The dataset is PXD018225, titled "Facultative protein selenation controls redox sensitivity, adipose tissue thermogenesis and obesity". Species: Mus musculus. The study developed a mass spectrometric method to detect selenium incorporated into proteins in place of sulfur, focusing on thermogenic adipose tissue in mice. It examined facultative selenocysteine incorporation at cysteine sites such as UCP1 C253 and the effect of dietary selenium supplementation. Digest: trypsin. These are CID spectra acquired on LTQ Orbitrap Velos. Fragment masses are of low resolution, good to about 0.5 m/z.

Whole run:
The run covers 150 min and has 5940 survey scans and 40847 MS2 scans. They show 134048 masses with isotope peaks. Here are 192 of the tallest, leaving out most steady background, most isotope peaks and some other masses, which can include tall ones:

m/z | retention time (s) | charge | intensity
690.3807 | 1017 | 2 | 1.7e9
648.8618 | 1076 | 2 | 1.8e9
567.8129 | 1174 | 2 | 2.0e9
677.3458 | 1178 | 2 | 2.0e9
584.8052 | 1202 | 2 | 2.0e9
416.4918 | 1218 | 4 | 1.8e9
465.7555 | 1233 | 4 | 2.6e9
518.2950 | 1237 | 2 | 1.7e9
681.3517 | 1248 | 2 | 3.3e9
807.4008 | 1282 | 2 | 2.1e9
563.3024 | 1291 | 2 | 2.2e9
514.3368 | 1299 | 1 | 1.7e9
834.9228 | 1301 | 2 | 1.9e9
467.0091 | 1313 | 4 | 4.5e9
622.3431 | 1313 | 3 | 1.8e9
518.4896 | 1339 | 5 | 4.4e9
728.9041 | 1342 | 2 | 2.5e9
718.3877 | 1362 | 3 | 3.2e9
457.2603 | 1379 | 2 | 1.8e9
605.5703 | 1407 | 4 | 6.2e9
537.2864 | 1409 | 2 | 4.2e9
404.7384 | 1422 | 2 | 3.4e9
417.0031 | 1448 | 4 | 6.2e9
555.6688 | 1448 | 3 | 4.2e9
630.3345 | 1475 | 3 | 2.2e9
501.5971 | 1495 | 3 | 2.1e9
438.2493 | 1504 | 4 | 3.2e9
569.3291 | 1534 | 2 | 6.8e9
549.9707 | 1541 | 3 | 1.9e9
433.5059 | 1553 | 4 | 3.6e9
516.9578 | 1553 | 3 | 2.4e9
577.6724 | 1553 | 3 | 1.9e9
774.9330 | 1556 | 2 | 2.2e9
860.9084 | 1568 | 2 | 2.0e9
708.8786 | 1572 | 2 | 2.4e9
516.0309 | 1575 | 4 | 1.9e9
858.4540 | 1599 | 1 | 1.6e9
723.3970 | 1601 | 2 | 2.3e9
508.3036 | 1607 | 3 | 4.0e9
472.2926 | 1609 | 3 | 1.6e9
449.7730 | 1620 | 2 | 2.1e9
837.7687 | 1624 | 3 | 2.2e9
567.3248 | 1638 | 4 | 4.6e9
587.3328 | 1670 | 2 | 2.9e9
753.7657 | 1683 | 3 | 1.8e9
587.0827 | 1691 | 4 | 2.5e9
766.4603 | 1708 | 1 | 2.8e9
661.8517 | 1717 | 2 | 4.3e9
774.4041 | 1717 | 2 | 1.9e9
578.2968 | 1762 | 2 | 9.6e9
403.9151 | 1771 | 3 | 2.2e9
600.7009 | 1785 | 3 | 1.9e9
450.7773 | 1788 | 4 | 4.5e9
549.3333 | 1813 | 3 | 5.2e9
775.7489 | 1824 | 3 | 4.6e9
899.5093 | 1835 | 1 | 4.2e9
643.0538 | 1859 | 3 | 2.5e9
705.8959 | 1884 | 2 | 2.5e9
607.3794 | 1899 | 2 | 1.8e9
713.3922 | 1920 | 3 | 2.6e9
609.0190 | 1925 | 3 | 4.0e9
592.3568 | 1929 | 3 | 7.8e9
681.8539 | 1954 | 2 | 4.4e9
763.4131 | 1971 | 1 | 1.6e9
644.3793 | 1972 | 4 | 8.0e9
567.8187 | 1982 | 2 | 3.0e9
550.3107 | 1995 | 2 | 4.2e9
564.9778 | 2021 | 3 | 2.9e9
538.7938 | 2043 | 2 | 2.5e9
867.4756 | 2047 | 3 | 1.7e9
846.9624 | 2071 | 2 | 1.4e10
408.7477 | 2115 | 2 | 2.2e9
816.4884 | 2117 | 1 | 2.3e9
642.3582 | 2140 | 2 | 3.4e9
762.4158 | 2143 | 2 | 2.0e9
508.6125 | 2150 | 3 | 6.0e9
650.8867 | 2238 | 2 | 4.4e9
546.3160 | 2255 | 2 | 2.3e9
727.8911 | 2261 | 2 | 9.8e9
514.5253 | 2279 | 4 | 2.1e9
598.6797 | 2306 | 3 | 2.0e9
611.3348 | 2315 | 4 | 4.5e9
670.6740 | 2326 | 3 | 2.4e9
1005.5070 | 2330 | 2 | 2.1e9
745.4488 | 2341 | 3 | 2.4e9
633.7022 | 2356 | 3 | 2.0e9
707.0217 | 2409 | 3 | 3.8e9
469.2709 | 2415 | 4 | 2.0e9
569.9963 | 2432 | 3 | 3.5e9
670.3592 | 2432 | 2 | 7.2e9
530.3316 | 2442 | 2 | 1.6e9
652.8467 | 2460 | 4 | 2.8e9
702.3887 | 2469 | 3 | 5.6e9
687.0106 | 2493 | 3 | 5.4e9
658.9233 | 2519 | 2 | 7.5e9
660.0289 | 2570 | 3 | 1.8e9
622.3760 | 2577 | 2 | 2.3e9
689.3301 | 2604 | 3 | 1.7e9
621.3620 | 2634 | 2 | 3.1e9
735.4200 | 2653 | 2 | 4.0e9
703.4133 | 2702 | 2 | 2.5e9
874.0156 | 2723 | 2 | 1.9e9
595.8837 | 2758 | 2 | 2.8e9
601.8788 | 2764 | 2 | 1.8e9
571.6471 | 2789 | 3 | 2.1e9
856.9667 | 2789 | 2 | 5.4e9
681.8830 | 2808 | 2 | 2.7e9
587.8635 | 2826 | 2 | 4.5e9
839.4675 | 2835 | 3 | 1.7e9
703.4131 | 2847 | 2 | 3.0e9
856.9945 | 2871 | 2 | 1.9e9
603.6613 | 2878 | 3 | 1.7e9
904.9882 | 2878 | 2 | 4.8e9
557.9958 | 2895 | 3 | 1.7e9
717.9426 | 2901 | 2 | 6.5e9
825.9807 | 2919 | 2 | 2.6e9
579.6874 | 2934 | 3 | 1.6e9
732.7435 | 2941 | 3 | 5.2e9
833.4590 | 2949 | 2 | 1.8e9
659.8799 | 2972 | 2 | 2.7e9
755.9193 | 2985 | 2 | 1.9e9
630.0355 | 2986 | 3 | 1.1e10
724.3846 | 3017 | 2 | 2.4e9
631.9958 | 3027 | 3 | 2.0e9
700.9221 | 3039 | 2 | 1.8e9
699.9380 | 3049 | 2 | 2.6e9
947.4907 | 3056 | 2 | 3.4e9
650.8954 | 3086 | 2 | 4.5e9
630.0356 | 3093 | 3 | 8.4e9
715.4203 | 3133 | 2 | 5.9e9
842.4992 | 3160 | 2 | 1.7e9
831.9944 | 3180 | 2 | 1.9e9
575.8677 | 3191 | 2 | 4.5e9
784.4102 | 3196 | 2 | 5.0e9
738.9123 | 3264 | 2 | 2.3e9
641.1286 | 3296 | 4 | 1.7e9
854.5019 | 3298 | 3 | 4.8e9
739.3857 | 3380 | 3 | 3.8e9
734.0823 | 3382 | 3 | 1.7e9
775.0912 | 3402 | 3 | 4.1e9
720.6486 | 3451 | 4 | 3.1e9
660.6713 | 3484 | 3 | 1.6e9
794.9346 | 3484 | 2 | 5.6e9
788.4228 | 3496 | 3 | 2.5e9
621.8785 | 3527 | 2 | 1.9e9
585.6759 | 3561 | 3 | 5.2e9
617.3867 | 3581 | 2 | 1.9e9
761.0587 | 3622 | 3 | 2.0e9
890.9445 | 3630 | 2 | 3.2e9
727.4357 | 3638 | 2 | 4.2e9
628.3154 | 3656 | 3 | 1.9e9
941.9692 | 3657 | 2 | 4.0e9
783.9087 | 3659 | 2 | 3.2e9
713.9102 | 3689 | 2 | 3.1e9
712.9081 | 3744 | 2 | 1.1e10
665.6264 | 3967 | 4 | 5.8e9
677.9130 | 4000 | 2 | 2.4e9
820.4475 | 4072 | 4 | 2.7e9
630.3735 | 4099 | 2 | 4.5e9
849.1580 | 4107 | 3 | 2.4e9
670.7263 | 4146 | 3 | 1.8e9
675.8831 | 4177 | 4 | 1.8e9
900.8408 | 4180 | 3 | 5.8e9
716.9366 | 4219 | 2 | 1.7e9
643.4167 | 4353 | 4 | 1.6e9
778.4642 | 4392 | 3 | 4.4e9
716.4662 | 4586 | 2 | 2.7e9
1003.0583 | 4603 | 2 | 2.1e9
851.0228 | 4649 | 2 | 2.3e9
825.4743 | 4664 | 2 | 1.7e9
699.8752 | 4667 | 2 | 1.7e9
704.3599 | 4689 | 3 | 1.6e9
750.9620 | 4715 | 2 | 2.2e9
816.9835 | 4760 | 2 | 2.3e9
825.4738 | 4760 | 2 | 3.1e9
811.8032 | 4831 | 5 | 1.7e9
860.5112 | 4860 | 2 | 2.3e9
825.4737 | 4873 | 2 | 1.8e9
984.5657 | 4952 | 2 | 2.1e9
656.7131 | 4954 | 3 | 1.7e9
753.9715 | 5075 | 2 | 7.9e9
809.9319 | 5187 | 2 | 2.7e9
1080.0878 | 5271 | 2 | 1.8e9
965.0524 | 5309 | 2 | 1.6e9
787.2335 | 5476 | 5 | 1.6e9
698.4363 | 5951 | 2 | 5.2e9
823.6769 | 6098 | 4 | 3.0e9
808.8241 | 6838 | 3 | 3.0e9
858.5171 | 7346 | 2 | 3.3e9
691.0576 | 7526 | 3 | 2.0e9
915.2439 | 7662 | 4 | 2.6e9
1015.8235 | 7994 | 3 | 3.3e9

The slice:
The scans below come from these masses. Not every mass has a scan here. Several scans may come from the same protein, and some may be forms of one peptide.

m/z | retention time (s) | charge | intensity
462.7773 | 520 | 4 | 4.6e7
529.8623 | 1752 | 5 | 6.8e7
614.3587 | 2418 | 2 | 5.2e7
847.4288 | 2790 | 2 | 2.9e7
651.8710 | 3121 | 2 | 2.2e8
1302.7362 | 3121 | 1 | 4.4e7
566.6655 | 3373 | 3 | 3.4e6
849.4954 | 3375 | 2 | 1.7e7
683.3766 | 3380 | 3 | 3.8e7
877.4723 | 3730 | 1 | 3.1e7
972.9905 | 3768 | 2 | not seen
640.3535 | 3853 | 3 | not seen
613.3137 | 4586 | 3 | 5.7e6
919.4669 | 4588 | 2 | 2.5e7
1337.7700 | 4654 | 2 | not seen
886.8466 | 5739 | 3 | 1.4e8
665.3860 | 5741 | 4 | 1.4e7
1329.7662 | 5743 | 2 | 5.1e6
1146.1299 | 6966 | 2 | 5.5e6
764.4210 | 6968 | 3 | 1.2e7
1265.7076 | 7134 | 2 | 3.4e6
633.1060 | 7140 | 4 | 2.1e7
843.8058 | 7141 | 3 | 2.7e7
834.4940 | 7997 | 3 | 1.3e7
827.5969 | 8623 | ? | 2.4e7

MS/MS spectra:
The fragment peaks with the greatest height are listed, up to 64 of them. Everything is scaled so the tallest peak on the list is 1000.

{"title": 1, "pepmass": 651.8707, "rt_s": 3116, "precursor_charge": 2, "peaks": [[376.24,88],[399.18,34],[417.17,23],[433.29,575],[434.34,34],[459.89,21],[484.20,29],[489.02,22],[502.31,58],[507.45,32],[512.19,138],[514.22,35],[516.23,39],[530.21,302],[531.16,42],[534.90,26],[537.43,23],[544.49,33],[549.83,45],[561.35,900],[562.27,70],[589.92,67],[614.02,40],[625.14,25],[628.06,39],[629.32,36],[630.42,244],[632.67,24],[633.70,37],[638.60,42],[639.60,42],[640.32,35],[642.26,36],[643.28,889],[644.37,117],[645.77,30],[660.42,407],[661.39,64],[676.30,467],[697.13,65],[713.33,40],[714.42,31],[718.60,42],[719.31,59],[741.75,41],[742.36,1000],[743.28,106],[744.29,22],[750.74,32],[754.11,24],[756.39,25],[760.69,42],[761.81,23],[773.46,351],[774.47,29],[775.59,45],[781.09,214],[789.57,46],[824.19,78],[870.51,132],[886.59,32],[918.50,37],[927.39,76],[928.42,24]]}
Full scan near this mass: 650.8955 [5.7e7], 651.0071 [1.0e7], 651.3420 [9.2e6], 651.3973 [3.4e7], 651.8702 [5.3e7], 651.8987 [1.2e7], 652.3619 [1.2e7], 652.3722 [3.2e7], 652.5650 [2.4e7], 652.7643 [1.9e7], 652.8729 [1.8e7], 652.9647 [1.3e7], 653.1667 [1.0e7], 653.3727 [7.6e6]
Peak labels:
m/z 376.24: y_1 +K[TMT6plex]
m/z 433.29: y_2 +G
m/z 561.35: y_3 +Q
m/z 660.42: y_4 +V
m/z 773.46: y_5 +L
m/z 886.59: y_6 +I
m/z 417.17: b_3 +C[Nethylmaleimide]ST
m/z 530.21: b_4 +I
m/z 742.36: b_6 +LV
m/z 870.51: b_7 +Q
m/z 927.39: b_8 +G
m/z 399.18: b_3-H2O
m/z 512.19: b_4-H2O
m/z 434.34: y_2 iso1
m/z 531.16: b_4 iso1
m/z 562.27: y_3 iso1
m/z 661.39: y_4 iso1
m/z 743.28: b_6 iso1
m/z 774.47: y_5 iso1
m/z 928.42: b_8 iso1
First choice: C[Nethylmaleimide]STILVQGK[TMT6plex]
ID confidence: secure
Source protein: Sodium/potassium-transporting ATPase subunit alpha-2 (Atp1a2, Q6PIE5)

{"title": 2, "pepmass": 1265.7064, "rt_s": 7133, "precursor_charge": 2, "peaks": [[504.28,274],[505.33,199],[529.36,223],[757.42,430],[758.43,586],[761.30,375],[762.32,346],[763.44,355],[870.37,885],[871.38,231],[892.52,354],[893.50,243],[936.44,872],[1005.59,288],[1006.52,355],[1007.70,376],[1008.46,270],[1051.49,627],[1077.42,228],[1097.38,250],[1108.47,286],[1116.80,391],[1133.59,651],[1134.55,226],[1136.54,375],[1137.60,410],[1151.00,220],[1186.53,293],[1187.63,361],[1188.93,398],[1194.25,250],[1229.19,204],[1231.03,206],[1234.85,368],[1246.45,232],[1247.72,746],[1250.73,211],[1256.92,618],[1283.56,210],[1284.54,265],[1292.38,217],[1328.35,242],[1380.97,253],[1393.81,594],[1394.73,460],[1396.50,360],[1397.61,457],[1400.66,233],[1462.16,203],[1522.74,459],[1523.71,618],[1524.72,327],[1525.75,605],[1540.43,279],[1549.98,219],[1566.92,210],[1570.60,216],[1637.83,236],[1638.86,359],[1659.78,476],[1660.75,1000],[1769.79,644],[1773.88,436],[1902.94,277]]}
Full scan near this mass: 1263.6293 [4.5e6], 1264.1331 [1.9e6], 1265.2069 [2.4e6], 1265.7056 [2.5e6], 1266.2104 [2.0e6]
Peak labels:
m/z 504.28: y_2 +QK[TMT6plex]
m/z 761.30: y_5 +SAV
m/z 892.52: y_6 +M
m/z 1005.59: y_7 +L
m/z 1133.59: y_8 +Q
m/z 1246.45: y_9 +L
m/z 1393.81: y_10 +F
m/z 1522.74: y_11 +E
m/z 1659.78: y_12 +H
m/z 529.36: b_3 +[TMT6plex]-NGQ
m/z 757.42: b_5 +VE
m/z 870.37: b_6 +L
m/z 1007.70: b_7 +H
m/z 1136.54: b_8 +E
m/z 1283.56: b_9 +F
m/z 1396.50: b_10 +L
m/z 1637.83: b_12 +QL
m/z 1077.42: b_17++
m/z 1108.47: a_8
m/z 871.38: b_6 iso1
m/z 893.50: y_6 iso1
m/z 1134.55: y_8 iso1
m/z 1394.73: y_10 iso1
First choice: [TMT6plex]-NGQVELHEFLQLMSAVQK[TMT6plex] isolated at M+1
ID confidence: secure
Source protein: Glycerol-3-phosphate dehydrogenase, mitochondrial (Gpd2, Q64521)

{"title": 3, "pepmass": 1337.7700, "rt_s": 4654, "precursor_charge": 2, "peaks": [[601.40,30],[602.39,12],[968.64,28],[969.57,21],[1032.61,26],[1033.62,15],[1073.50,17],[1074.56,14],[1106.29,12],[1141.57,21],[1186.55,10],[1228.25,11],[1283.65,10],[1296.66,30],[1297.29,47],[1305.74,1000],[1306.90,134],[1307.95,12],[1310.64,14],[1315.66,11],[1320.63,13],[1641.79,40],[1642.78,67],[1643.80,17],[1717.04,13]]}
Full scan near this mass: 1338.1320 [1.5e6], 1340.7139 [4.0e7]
Peak labels:
m/z 601.40: y_5
m/z 1641.79: y_15
m/z 1032.61: b_6
m/z 968.64: y_9-H2O
m/z 602.39: y_5 iso1
m/z 1033.62: b_6 iso1
First choice: [TMT6plex]-VAGM[Oxidation]AK[TMT6plex]PNMIISVNGDLVTIR isolated at M+1
ID confidence: uncertain
Source protein: Fatty acid-binding protein, adipocyte (Fabp4, P04117), if the peptide is right

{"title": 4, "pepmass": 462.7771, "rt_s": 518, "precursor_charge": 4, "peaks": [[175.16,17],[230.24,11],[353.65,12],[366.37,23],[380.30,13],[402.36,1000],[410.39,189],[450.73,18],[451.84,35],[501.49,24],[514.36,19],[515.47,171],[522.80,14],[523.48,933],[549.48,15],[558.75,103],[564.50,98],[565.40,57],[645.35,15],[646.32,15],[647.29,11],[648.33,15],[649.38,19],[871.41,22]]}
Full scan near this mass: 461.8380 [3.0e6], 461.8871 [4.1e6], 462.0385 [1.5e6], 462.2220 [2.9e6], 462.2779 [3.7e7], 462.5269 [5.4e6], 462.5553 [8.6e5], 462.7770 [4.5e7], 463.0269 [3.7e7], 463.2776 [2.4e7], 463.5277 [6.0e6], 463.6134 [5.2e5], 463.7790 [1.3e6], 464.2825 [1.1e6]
Peak labels:
m/z 410.39: y_5++
m/z 523.48: y_7++ +PE
m/z 402.36: b_3++ +[TMT6plex]-K[TMT6plex]TD
m/z 515.47: b_5++ +PE
m/z 558.75: b_9+++
First choice: [TMT6plex]-K[TMT6plex]TDPETGK[TMT6plex]ER
ID confidence: secure
Source protein: Glycerol-3-phosphate dehydrogenase, mitochondrial (Gpd2, Q64521)

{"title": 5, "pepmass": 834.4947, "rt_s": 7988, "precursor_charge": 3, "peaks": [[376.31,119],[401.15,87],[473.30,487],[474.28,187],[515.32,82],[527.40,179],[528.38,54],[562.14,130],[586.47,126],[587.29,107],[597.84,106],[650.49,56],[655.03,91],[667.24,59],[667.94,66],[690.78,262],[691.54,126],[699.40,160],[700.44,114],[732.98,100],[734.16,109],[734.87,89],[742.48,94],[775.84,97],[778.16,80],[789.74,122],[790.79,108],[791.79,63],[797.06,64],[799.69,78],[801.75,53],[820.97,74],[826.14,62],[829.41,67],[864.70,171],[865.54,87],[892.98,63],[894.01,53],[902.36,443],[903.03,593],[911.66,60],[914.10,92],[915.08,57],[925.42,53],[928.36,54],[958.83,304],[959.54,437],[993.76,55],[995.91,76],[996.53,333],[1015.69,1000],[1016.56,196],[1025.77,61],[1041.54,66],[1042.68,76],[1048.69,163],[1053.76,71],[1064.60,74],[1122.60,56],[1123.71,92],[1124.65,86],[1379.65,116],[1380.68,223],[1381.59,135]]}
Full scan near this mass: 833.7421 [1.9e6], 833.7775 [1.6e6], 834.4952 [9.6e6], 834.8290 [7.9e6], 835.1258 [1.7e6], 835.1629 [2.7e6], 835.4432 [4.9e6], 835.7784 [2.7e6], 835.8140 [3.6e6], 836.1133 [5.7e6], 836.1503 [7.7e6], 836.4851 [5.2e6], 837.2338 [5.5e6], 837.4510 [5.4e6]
Peak labels:
m/z 376.31: y_1 +K[TMT6plex]
m/z 473.30: y_2 +P
m/z 586.47: y_3 +I
m/z 699.40: y_4 +I
m/z 1025.77: y_7 +VQV
m/z 1122.60: y_8 +P
m/z 562.14: y_8++
m/z 597.84: y_9++ +A
m/z 655.03: b_9++
m/z 1379.65: b_10 +A
m/z 690.78: b_10++
m/z 902.36: b_14++
m/z 958.83: b_15++ +I
m/z 650.49: b_4-H2O
m/z 892.98: b_14-H2O++
m/z 527.40: a_3
m/z 474.28: y_2 iso1
First choice: [TMT6plex]-DIPLNQGC[Nethylmaleimide]LAPVQVIIPK[TMT6plex]
ID confidence: probable
Source protein: 5-oxoprolinase (Oplah, Q8K010)

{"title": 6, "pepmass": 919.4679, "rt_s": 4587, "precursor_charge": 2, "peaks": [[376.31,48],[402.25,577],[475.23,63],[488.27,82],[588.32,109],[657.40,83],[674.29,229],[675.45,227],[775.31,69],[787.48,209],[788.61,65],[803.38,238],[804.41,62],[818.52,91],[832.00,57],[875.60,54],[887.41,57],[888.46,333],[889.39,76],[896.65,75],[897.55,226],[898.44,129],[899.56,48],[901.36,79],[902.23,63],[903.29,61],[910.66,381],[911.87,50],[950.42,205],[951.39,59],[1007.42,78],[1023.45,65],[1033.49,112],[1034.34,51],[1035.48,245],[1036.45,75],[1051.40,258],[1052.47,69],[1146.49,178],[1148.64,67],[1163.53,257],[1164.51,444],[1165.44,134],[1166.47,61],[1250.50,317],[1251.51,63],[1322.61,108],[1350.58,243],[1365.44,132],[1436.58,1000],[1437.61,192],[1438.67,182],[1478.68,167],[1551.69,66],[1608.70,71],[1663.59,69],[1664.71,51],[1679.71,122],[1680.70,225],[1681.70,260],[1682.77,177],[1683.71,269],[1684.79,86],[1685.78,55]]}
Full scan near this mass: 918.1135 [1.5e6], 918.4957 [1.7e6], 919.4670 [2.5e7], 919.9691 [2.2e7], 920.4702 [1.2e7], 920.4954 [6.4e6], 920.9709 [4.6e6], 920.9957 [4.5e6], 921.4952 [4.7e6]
Peak labels:
m/z 488.27: y_4
m/z 674.29: y_5 +W
m/z 787.48: y_6 +L
m/z 888.46: y_7 +T
m/z 1035.48: y_8 +F
m/z 1163.53: y_9 +Q
m/z 1250.50: y_10 +S
m/z 1436.58: y_11 +W
m/z 1551.69: y_12 +D
m/z 402.25: b_2 +[TMT6plex]-GD
m/z 588.32: b_3 +W
m/z 803.38: b_5 +SQ
m/z 950.42: b_6 +F
m/z 1051.40: b_7 +T
m/z 1164.51: b_8 +L
m/z 1350.58: b_9 +W
m/z 1478.68: b_10 +Q
m/z 1033.49: b_7-H2O
m/z 775.31: a_5
m/z 1023.45: a_7
m/z 1322.61: a_9
m/z 657.40: b_4-H2O or y_5-NH3
m/z 1146.49: b_8-H2O or y_9-NH3
m/z 910.66: parent-H2O++
m/z 788.61: y_6 iso1
m/z 804.41: b_5 iso1
m/z 889.39: y_7 iso1
m/z 951.39: b_6 iso1
m/z 1036.45: y_8 iso1
m/z 1052.47: b_7 iso1
m/z 1165.44: b_8 iso1
m/z 1251.51: y_10 iso1
m/z 1437.61: y_11 iso1
First choice: [TMT6plex]-GDWSQFTLWQQGR
ID confidence: secure
Source protein: Aspartyl/asparaginyl beta-hydroxylase (Asph, Q8BSY0)

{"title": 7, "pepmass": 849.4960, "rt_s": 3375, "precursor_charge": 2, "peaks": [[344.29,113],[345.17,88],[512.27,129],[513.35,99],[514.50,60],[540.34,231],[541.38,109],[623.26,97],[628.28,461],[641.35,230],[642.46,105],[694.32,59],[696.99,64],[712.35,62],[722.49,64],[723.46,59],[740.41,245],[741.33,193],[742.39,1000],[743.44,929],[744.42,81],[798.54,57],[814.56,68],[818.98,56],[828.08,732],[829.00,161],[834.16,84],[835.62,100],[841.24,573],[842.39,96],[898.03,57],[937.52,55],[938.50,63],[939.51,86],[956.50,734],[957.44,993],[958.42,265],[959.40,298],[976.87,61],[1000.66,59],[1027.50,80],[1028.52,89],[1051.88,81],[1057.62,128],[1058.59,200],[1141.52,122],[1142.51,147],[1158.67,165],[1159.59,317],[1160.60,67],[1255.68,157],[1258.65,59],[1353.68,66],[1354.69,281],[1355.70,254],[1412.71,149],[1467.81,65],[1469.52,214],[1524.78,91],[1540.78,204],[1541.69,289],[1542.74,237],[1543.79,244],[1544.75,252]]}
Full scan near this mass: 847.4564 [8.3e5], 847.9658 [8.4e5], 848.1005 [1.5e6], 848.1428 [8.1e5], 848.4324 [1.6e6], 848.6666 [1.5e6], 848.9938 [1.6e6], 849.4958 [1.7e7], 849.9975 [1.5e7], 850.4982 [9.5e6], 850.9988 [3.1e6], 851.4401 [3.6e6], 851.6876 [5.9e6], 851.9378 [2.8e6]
Peak labels:
m/z 345.17: y_3 +LGR
m/z 742.39: y_7
m/z 1057.62: y_10 +VTD
m/z 1158.67: y_11 +T
m/z 1354.69: y_13 +PV
m/z 344.29: b_2 +[TMT6plex]-GG
m/z 540.34: b_4 +PV
m/z 641.35: b_5 +T
m/z 740.41: b_6 +V
m/z 956.50: b_8 +TD
m/z 1027.50: b_9 +A
m/z 1141.52: b_10 +N
m/z 1353.68: b_12 +LV
m/z 623.26: b_5-H2O
m/z 722.49: b_6-H2O
m/z 938.50: b_8-H2O
m/z 512.27: a_4
m/z 712.35: a_6
m/z 541.38: b_4 iso1
m/z 642.46: b_5 iso1
m/z 1355.70: y_13 iso1
First choice: [TMT6plex]-GGPVTVTDANLVLGR
ID confidence: secure
Source protein: 5-oxoprolinase (Oplah, Q8K010)

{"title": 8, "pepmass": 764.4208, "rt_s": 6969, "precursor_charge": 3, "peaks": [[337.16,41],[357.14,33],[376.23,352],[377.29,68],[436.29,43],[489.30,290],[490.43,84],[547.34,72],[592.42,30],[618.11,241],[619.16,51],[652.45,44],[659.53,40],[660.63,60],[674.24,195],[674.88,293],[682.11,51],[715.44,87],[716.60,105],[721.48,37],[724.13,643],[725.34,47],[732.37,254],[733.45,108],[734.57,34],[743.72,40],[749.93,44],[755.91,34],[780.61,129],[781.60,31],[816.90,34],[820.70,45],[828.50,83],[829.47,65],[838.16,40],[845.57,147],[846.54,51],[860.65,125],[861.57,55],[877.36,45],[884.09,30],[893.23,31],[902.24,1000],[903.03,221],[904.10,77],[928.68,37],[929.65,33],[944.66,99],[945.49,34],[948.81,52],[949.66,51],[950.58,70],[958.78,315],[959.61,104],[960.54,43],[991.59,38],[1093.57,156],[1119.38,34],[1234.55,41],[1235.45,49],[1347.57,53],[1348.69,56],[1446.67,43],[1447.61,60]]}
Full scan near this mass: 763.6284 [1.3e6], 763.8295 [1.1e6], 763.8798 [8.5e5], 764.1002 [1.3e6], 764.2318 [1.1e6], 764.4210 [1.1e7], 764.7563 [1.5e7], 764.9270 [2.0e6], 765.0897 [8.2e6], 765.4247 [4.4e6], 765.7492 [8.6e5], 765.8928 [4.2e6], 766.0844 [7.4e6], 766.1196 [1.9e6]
Peak labels:
m/z 376.23: y_1 +K[TMT6plex]
m/z 489.30: y_2 +I
m/z 845.57: y_5 +LNE
m/z 944.66: y_6 +V
m/z 716.60: y_10++
m/z 860.65: b_5
m/z 991.59: b_6 +M
m/z 1119.38: b_7 +Q
m/z 1234.55: b_8 +D
m/z 1347.57: b_9 +I
m/z 674.24: b_9++
m/z 1446.67: b_10 +V
m/z 724.13: b_10++
m/z 958.78: b_14++
m/z 618.11: b_8++ or y_3
m/z 732.37: y_4 or b_4
m/z 780.61: y_11++ or b_11++
m/z 902.24: b_13++ or y_13++
m/z 377.29: y_1 iso1
m/z 490.43: y_2 iso1
m/z 846.54: y_5 iso1
m/z 861.57: b_5 iso1
m/z 945.49: y_6 iso1
m/z 1348.69: b_9 iso1
First choice: [TMT6plex]-EEMLQMQDIVLNEIK[TMT6plex]
ID confidence: secure
Source protein: DNA polymerase beta (Polb, Q8K409)

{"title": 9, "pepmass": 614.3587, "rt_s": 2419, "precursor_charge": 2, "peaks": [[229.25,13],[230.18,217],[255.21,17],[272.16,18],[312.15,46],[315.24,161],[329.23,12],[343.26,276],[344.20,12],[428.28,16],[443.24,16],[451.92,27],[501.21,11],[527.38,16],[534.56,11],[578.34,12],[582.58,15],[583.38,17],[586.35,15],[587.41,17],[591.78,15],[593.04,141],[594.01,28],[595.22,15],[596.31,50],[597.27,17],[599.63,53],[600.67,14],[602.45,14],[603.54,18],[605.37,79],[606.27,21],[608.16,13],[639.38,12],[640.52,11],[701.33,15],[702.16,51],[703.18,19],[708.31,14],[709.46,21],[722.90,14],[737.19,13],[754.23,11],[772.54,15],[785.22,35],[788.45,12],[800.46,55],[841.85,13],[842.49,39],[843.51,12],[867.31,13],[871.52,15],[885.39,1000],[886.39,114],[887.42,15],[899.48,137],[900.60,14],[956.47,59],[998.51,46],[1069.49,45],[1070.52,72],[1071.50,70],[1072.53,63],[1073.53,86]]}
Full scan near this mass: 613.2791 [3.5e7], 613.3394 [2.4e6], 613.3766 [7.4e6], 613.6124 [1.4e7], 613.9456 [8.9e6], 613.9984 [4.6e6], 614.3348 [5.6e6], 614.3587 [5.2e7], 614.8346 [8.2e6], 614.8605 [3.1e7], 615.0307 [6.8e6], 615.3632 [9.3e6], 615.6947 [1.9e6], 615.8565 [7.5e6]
Peak labels:
m/z 885.39: y_8
m/z 343.26: b_1 +[TMT6plex]-L
m/z 800.46: b_5
m/z 899.48: b_6 +V
m/z 956.47: b_7 +G
m/z 312.15: y_3-NH3
m/z 315.24: a_1
m/z 605.37: parent-H2O++
m/z 886.39: y_8 iso1
m/z 900.60: b_6 iso1
First choice: [TMT6plex]-LPSSWVGPR
ID confidence: secure
Source protein: Lysosomal membrane ascorbate-dependent ferrireductase CYB561A3 (Cyb561a3, Q6P1H1)

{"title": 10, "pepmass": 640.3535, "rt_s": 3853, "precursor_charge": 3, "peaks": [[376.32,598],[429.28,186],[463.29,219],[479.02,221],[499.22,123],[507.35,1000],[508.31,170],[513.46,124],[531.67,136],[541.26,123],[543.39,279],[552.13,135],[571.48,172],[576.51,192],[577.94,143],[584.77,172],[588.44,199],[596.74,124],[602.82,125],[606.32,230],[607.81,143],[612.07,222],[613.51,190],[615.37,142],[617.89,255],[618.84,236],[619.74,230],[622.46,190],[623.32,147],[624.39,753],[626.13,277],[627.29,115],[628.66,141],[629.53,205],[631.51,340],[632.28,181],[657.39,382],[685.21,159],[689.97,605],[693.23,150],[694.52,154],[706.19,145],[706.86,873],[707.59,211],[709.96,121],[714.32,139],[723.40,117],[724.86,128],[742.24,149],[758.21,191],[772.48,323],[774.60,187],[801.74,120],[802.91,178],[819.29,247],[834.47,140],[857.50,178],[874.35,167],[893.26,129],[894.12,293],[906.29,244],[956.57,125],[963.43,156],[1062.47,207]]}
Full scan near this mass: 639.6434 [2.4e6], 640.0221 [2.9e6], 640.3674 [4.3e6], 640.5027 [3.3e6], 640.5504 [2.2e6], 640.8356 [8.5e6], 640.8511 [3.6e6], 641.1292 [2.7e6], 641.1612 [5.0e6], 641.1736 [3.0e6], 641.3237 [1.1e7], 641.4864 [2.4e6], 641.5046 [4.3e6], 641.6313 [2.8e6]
Peak labels:
m/z 376.32: y_1 +K[TMT6plex]
m/z 507.35: y_2 +M
m/z 606.32: y_3 +V
m/z 834.47: y_4 +C[Nethylmaleimide]
m/z 963.43: y_5 +E
m/z 1062.47: y_6 +V
m/z 531.67: y_6++
m/z 857.50: b_6
m/z 429.28: b_6++
m/z 956.57: b_7 +V
m/z 479.02: b_7++
m/z 543.39: b_8++ +E
m/z 657.39: b_9++ +C[Nethylmaleimide]
m/z 706.86: b_10++ +V
m/z 772.48: b_11++ +M
m/z 508.31: y_2 iso1
First choice: DGDK[TMT6plex]LVVEC[Nethylmaleimide]VMK[TMT6plex]
ID confidence: secure
Source protein: Fatty acid-binding protein, adipocyte (Fabp4, P04117)

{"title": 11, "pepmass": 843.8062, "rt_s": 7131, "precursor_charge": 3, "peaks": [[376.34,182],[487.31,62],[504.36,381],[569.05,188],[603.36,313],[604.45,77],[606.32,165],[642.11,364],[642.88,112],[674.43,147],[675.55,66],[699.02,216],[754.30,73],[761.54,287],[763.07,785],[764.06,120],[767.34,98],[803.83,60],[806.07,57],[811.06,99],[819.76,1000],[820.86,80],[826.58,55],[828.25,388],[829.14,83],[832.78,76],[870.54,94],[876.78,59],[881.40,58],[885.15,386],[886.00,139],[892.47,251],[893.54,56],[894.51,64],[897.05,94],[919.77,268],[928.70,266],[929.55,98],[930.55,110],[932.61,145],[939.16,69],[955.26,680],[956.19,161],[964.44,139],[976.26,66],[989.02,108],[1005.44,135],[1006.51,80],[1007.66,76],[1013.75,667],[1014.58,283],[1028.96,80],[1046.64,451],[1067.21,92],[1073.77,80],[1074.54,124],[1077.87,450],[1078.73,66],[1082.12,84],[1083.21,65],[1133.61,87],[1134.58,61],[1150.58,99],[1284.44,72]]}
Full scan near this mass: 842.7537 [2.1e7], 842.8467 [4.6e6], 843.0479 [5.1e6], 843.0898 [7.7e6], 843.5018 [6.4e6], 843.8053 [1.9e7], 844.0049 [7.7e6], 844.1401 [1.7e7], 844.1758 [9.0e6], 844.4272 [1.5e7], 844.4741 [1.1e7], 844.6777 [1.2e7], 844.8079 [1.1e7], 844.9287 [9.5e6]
Peak labels:
m/z 376.34: y_1 +K[TMT6plex]
m/z 504.36: y_2 +Q
m/z 603.36: y_3 +V
m/z 674.43: y_4 +A
m/z 761.54: y_5 +S
m/z 892.47: y_6 +M
m/z 1133.61: y_8 +QL
m/z 870.54: b_6
m/z 569.05: b_8++ +HE
m/z 642.11: b_9++ +F
m/z 699.02: b_10++ +L
m/z 763.07: b_11++ +Q
m/z 819.76: b_12++ +L
m/z 885.15: b_13++ +M
m/z 928.70: b_14++ +S
m/z 964.44: b_15++ +A
m/z 1013.75: b_16++ +V
m/z 1077.87: b_17++ +Q
m/z 487.31: y_2-NH3
m/z 955.26: b_15-H2O++
m/z 604.45: y_3 iso1
m/z 675.55: y_4 iso1
m/z 893.54: y_6 iso1
m/z 1134.58: y_8 iso1
First choice: [TMT6plex]-NGQVELHEFLQLMSAVQK[TMT6plex]
ID confidence: secure
Source protein: Glycerol-3-phosphate dehydrogenase, mitochondrial (Gpd2, Q64521)

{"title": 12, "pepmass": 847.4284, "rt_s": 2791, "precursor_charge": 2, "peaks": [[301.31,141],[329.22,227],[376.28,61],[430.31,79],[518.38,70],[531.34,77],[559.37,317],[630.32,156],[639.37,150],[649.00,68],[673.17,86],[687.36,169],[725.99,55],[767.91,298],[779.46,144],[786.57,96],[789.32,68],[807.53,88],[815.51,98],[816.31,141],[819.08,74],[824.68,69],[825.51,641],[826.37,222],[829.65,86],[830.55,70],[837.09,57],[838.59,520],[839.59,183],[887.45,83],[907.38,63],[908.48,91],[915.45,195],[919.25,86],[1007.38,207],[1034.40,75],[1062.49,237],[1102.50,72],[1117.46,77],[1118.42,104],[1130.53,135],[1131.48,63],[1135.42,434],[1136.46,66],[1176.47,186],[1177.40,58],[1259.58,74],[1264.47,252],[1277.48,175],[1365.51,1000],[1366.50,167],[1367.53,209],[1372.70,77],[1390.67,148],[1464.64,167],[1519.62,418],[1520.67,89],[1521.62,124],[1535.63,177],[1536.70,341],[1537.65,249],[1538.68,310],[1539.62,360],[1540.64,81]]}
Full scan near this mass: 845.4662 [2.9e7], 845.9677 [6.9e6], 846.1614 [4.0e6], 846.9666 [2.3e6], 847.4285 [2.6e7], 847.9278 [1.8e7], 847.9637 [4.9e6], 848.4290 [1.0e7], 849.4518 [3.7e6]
Peak labels:
m/z 518.38: y_4
m/z 779.46: y_6 +FN
m/z 1007.38: y_7 +C[Nethylmaleimide]
m/z 1135.42: y_8 +Q
m/z 1264.47: y_9 +E
m/z 1365.51: y_10 +T
m/z 329.22: b_1 +[TMT6plex]-V
m/z 430.31: b_2 +T
m/z 559.37: b_3 +E
m/z 687.36: b_4 +Q
m/z 915.45: b_5 +C[Nethylmaleimide]
m/z 1062.49: b_6 +F
m/z 1176.47: b_7 +N
m/z 1277.48: b_8 +T
m/z 1390.67: b_9 +L
m/z 1519.62: b_10 +E
m/z 1117.46: y_8-H2O
m/z 1118.42: y_8-NH3
m/z 1259.58: b_8-H2O
m/z 1372.70: b_9-H2O
m/z 301.31: a_1
m/z 531.34: a_3
m/z 1034.40: a_6
m/z 838.59: parent-H2O++
m/z 1136.46: y_8 iso1
m/z 1177.40: b_7 iso1
m/z 1366.50: y_10 iso1
m/z 1520.67: b_10 iso1
First choice: [TMT6plex]-VTEQC[Nethylmaleimide]FNTLER
ID confidence: secure
Source protein: Integrator complex subunit 10 (Ints10, Q8K2A7)

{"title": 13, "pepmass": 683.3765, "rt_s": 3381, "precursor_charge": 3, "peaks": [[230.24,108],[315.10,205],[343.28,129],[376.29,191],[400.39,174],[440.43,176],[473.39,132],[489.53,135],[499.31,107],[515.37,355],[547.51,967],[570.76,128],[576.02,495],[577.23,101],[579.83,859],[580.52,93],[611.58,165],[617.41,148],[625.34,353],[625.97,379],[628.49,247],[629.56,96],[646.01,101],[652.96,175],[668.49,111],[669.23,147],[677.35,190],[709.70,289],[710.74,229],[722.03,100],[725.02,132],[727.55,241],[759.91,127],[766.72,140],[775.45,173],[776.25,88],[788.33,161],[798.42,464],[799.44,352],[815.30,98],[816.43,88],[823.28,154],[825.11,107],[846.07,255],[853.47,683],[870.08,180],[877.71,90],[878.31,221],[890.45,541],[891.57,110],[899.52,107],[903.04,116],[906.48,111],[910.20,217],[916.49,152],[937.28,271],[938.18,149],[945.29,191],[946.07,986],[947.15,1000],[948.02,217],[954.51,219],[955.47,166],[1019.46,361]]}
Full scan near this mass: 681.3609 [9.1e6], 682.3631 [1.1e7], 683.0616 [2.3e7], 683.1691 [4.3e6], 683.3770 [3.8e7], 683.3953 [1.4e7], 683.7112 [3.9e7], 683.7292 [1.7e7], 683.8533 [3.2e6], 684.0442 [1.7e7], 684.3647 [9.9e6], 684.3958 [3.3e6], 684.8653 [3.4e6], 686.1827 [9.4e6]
Peak labels:
m/z 376.29: y_1 +K[TMT6plex]
m/z 815.30: y_5
m/z 916.49: y_6 +T
m/z 515.37: y_7++ +I
m/z 579.83: y_8++ +E
m/z 825.11: y_12++
m/z 853.47: y_13++ +G
m/z 343.28: b_1 +[TMT6plex]-L
m/z 400.39: b_2 +G
m/z 499.31: b_3 +V
m/z 890.45: b_6 +EFD
m/z 1019.46: b_7 +E
m/z 617.41: b_9++ +IT
m/z 652.96: b_10++ +A
m/z 899.52: y_6-NH3
m/z 628.49: b_4 or y_9-H2O++
m/z 775.45: b_5 or y_11++
m/z 891.57: b_6 iso1
First choice: [TMT6plex]-LGVEFDEITADD[Dehydrated]RK[TMT6plex]
ID confidence: favoured
Alternatives: [TMT6plex]-LGVEFDEITAD[Dehydrated]DRK[TMT6plex] [outside chance]
Source protein: Fatty acid-binding protein, adipocyte (Fabp4, P04117)

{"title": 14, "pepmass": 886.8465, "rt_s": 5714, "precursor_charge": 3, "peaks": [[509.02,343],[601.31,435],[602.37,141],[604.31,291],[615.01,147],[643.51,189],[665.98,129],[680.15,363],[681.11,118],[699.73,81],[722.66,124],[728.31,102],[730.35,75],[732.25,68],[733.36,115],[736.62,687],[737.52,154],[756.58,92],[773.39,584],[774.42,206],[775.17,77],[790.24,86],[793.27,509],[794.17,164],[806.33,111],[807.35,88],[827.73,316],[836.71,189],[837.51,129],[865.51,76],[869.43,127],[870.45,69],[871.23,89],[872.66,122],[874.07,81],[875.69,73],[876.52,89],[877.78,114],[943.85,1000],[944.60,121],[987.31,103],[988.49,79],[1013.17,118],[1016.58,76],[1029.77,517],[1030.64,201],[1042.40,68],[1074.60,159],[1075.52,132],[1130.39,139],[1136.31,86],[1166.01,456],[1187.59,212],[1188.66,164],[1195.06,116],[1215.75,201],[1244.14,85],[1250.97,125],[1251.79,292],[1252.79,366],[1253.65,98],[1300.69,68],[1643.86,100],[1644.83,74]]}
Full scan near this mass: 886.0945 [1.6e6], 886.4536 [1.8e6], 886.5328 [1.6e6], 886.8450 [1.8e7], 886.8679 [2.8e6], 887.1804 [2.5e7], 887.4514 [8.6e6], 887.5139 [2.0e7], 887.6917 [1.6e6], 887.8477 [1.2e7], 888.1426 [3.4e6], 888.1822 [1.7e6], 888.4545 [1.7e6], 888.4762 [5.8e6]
Peak labels:
m/z 601.31: y_5
m/z 773.39: y_7 +GD
m/z 987.31: y_9 +VN[Deamidated]
m/z 1074.60: y_10 +S
m/z 1187.59: y_11 +I
m/z 1300.69: y_12 +I
m/z 1130.39: y_19++
m/z 1166.01: y_20++ +A
m/z 1016.58: b_6
m/z 509.02: b_6++
m/z 680.15: b_9++ +PNM
m/z 736.62: b_10++ +I
m/z 793.27: b_11++ +I
m/z 836.71: b_12++ +S
m/z 943.85: b_14++ +VN[Deamidated]
m/z 1029.77: b_16++ +GD
m/z 602.37: y_5 iso1
m/z 774.42: y_7 iso1
m/z 988.49: y_9 iso1
m/z 1075.52: y_10 iso1
m/z 1188.66: y_11 iso1
First choice: [TMT6plex]-VAGMAK[TMT6plex]PNMIISVN[Deamidated]GDLVTIR
ID confidence: probable
Source protein: Fatty acid-binding protein, adipocyte (Fabp4, P04117)

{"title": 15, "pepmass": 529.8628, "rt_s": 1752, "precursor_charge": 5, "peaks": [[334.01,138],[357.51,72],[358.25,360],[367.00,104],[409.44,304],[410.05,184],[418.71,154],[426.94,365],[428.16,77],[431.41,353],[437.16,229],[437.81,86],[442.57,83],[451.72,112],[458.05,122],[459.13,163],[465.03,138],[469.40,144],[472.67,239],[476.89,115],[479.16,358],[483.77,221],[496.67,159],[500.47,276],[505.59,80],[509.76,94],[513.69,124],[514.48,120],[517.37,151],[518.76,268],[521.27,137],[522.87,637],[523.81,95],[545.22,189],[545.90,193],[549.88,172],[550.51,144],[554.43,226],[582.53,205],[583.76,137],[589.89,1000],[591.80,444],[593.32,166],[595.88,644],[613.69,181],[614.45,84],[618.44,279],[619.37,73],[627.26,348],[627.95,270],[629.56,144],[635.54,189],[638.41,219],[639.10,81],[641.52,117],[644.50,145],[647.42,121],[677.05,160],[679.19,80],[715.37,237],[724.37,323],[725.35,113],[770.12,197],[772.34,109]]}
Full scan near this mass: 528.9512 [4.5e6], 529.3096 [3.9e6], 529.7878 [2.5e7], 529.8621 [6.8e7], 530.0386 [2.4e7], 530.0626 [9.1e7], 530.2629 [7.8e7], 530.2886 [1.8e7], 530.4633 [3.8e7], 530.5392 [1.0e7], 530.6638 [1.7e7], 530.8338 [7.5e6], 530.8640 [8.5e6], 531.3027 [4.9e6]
Peak labels:
m/z 517.37: y_3 +NC[Nethylmaleimide]R
m/z 618.44: y_4 +T
m/z 715.37: y_5 +P
m/z 358.25: y_5++
m/z 772.34: y_6 +G
m/z 647.42: y_10++
m/z 595.88: y_15+++
m/z 593.32: b_3 +[TMT6plex]-YSI
m/z 724.37: b_4 +M
m/z 431.41: b_5++ +H
m/z 627.26: b_9++
m/z 770.12: b_11++ +VW
m/z 591.80: b_13+++ +PH
m/z 677.05: b_10++ or b_16+++
m/z 619.37: y_4 iso1
m/z 725.35: b_4 iso1
First choice: [TMT6plex]-YSIMHPGTHVWPHTGPTNC[Nethylmaleimide]R
ID confidence: secure
Source protein: Aspartyl/asparaginyl beta-hydroxylase (Asph, Q8BSY0)

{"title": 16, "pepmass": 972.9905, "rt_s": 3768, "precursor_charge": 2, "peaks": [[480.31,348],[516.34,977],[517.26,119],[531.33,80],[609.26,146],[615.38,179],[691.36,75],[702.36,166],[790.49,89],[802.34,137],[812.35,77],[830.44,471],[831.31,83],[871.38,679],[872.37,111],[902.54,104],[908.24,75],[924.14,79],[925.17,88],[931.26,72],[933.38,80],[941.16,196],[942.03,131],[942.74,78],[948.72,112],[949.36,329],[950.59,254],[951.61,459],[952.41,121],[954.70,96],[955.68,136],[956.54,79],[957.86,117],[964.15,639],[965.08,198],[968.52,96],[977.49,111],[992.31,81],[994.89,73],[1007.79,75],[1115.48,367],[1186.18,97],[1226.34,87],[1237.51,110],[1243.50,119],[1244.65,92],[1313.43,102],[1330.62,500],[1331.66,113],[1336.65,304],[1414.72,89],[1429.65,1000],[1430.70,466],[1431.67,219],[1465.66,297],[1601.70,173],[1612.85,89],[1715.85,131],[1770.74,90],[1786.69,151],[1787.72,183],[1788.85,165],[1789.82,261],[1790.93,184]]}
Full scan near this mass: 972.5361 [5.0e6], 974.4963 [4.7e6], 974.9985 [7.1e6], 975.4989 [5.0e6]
Peak labels:
m/z 480.31: y_4
m/z 609.26: y_5 +E
m/z 871.38: y_7 +YV
m/z 968.52: y_8 +P
m/z 1115.48: y_9 +F
m/z 1243.50: y_10 +Q
m/z 1330.62: y_11 +S
m/z 1429.65: y_12 +V
m/z 1601.70: y_14 +GD
m/z 516.34: b_3 +[TMT6plex]-NGD
m/z 615.38: b_4 +V
m/z 702.36: b_5 +S
m/z 830.44: b_6 +Q
m/z 977.49: b_7 +F
m/z 1237.51: b_9 +PY
m/z 1336.65: b_10 +V
m/z 1465.66: b_11 +E
m/z 1612.85: b_12 +F
m/z 1770.74: b_14 +TG
m/z 691.36: y_6-NH3
m/z 812.35: b_6-H2O
m/z 802.34: a_6
m/z 964.15: parent-H2O++
m/z 517.26: b_3 iso1
m/z 831.31: b_6 iso1
m/z 872.37: y_7 iso1
m/z 1244.65: y_10 iso1
m/z 1331.66: y_11 iso1
m/z 1430.70: y_12 iso1
First choice: [TMT6plex]-NGDVSQFPYVEFTGR
ID confidence: secure
Source protein: Transmembrane protein 106B (Tmem106b, Q80X71)

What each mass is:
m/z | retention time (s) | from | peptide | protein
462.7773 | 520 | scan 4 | [TMT6plex]-K[TMT6plex]TDPETGK[TMT6plex]ER | Gpd2
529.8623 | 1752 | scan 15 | [TMT6plex]-YSIMHPGTHVWPHTGPTNC[Nethylmaleimide]R | Asph
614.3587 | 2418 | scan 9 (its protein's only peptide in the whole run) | [TMT6plex]-LPSSWVGPR | Cyb561a3 (rests on one peptide)
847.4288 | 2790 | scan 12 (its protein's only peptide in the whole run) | [TMT6plex]-VTEQC[Nethylmaleimide]FNTLER | Ints10 (rests on one peptide)
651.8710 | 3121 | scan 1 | C[Nethylmaleimide]STILVQGK[TMT6plex] | Atp1a2
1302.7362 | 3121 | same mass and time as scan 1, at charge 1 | C[Nethylmaleimide]STILVQGK[TMT6plex] | Atp1a2
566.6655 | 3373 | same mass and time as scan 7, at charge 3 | [TMT6plex]-GGPVTVTDANLVLGR | Oplah
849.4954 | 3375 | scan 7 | [TMT6plex]-GGPVTVTDANLVLGR | Oplah
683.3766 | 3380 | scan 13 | [TMT6plex]-LGVEFDEITADD[Dehydrated]RK[TMT6plex] (site uncertain) | Fabp4
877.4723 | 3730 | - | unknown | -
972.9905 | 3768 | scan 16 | [TMT6plex]-NGDVSQFPYVEFTGR | Tmem106b
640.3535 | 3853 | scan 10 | DGDK[TMT6plex]LVVEC[Nethylmaleimide]VMK[TMT6plex] | Fabp4
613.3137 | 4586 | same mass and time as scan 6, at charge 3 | [TMT6plex]-GDWSQFTLWQQGR | Asph
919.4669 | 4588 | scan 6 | [TMT6plex]-GDWSQFTLWQQGR | Asph
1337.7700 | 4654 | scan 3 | [TMT6plex]-VAGM[Oxidation]AK[TMT6plex]PNMIISVNGDLVTIR isolated at M+1 (uncertain) | Fabp4, if the peptide is right
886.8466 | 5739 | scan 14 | [TMT6plex]-VAGMAK[TMT6plex]PNMIISVN[Deamidated]GDLVTIR | Fabp4
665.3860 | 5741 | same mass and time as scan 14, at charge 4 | [TMT6plex]-VAGMAK[TMT6plex]PNMIISVN[Deamidated]GDLVTIR | Fabp4
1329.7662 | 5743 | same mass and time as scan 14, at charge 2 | [TMT6plex]-VAGMAK[TMT6plex]PNMIISVN[Deamidated]GDLVTIR | Fabp4
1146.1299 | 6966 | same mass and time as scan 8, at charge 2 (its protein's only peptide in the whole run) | [TMT6plex]-EEMLQMQDIVLNEIK[TMT6plex] | Polb (rests on one peptide)
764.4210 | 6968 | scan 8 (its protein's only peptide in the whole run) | [TMT6plex]-EEMLQMQDIVLNEIK[TMT6plex] | Polb (rests on one peptide)
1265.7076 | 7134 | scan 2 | [TMT6plex]-NGQVELHEFLQLMSAVQK[TMT6plex] isolated at M+1 | Gpd2
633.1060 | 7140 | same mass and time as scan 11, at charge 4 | [TMT6plex]-NGQVELHEFLQLMSAVQK[TMT6plex] | Gpd2
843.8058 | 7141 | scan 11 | [TMT6plex]-NGQVELHEFLQLMSAVQK[TMT6plex] | Gpd2
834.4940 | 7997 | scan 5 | [TMT6plex]-DIPLNQGC[Nethylmaleimide]LAPVQVIIPK[TMT6plex] | Oplah
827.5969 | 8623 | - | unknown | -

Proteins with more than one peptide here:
- Scans 2, 4 and 11: 2 peptides of Glycerol-3-phosphate dehydrogenase, mitochondrial (Gpd2, Q64521). These scans cover residues 255-264 and 676-693 of its 727 residues.
- Scans 5 and 7: 2 peptides of 5-oxoprolinase (Oplah, Q8K010). These scans cover residues 386-400 and 1046-1063 of its 1288 residues.
- Scans 6 and 15: 2 peptides of Aspartyl/asparaginyl beta-hydroxylase (Asph, Q8BSY0). These scans cover residues 606-618 and 650-669 of its 741 residues.
- Scans 10, 13 and 14: 3 peptides of Fatty acid-binding protein, adipocyte (Fabp4, P04117). These scans cover residues 33-53, 67-80 and 110-121 of its 132 residues. Scan 3 may belong here too.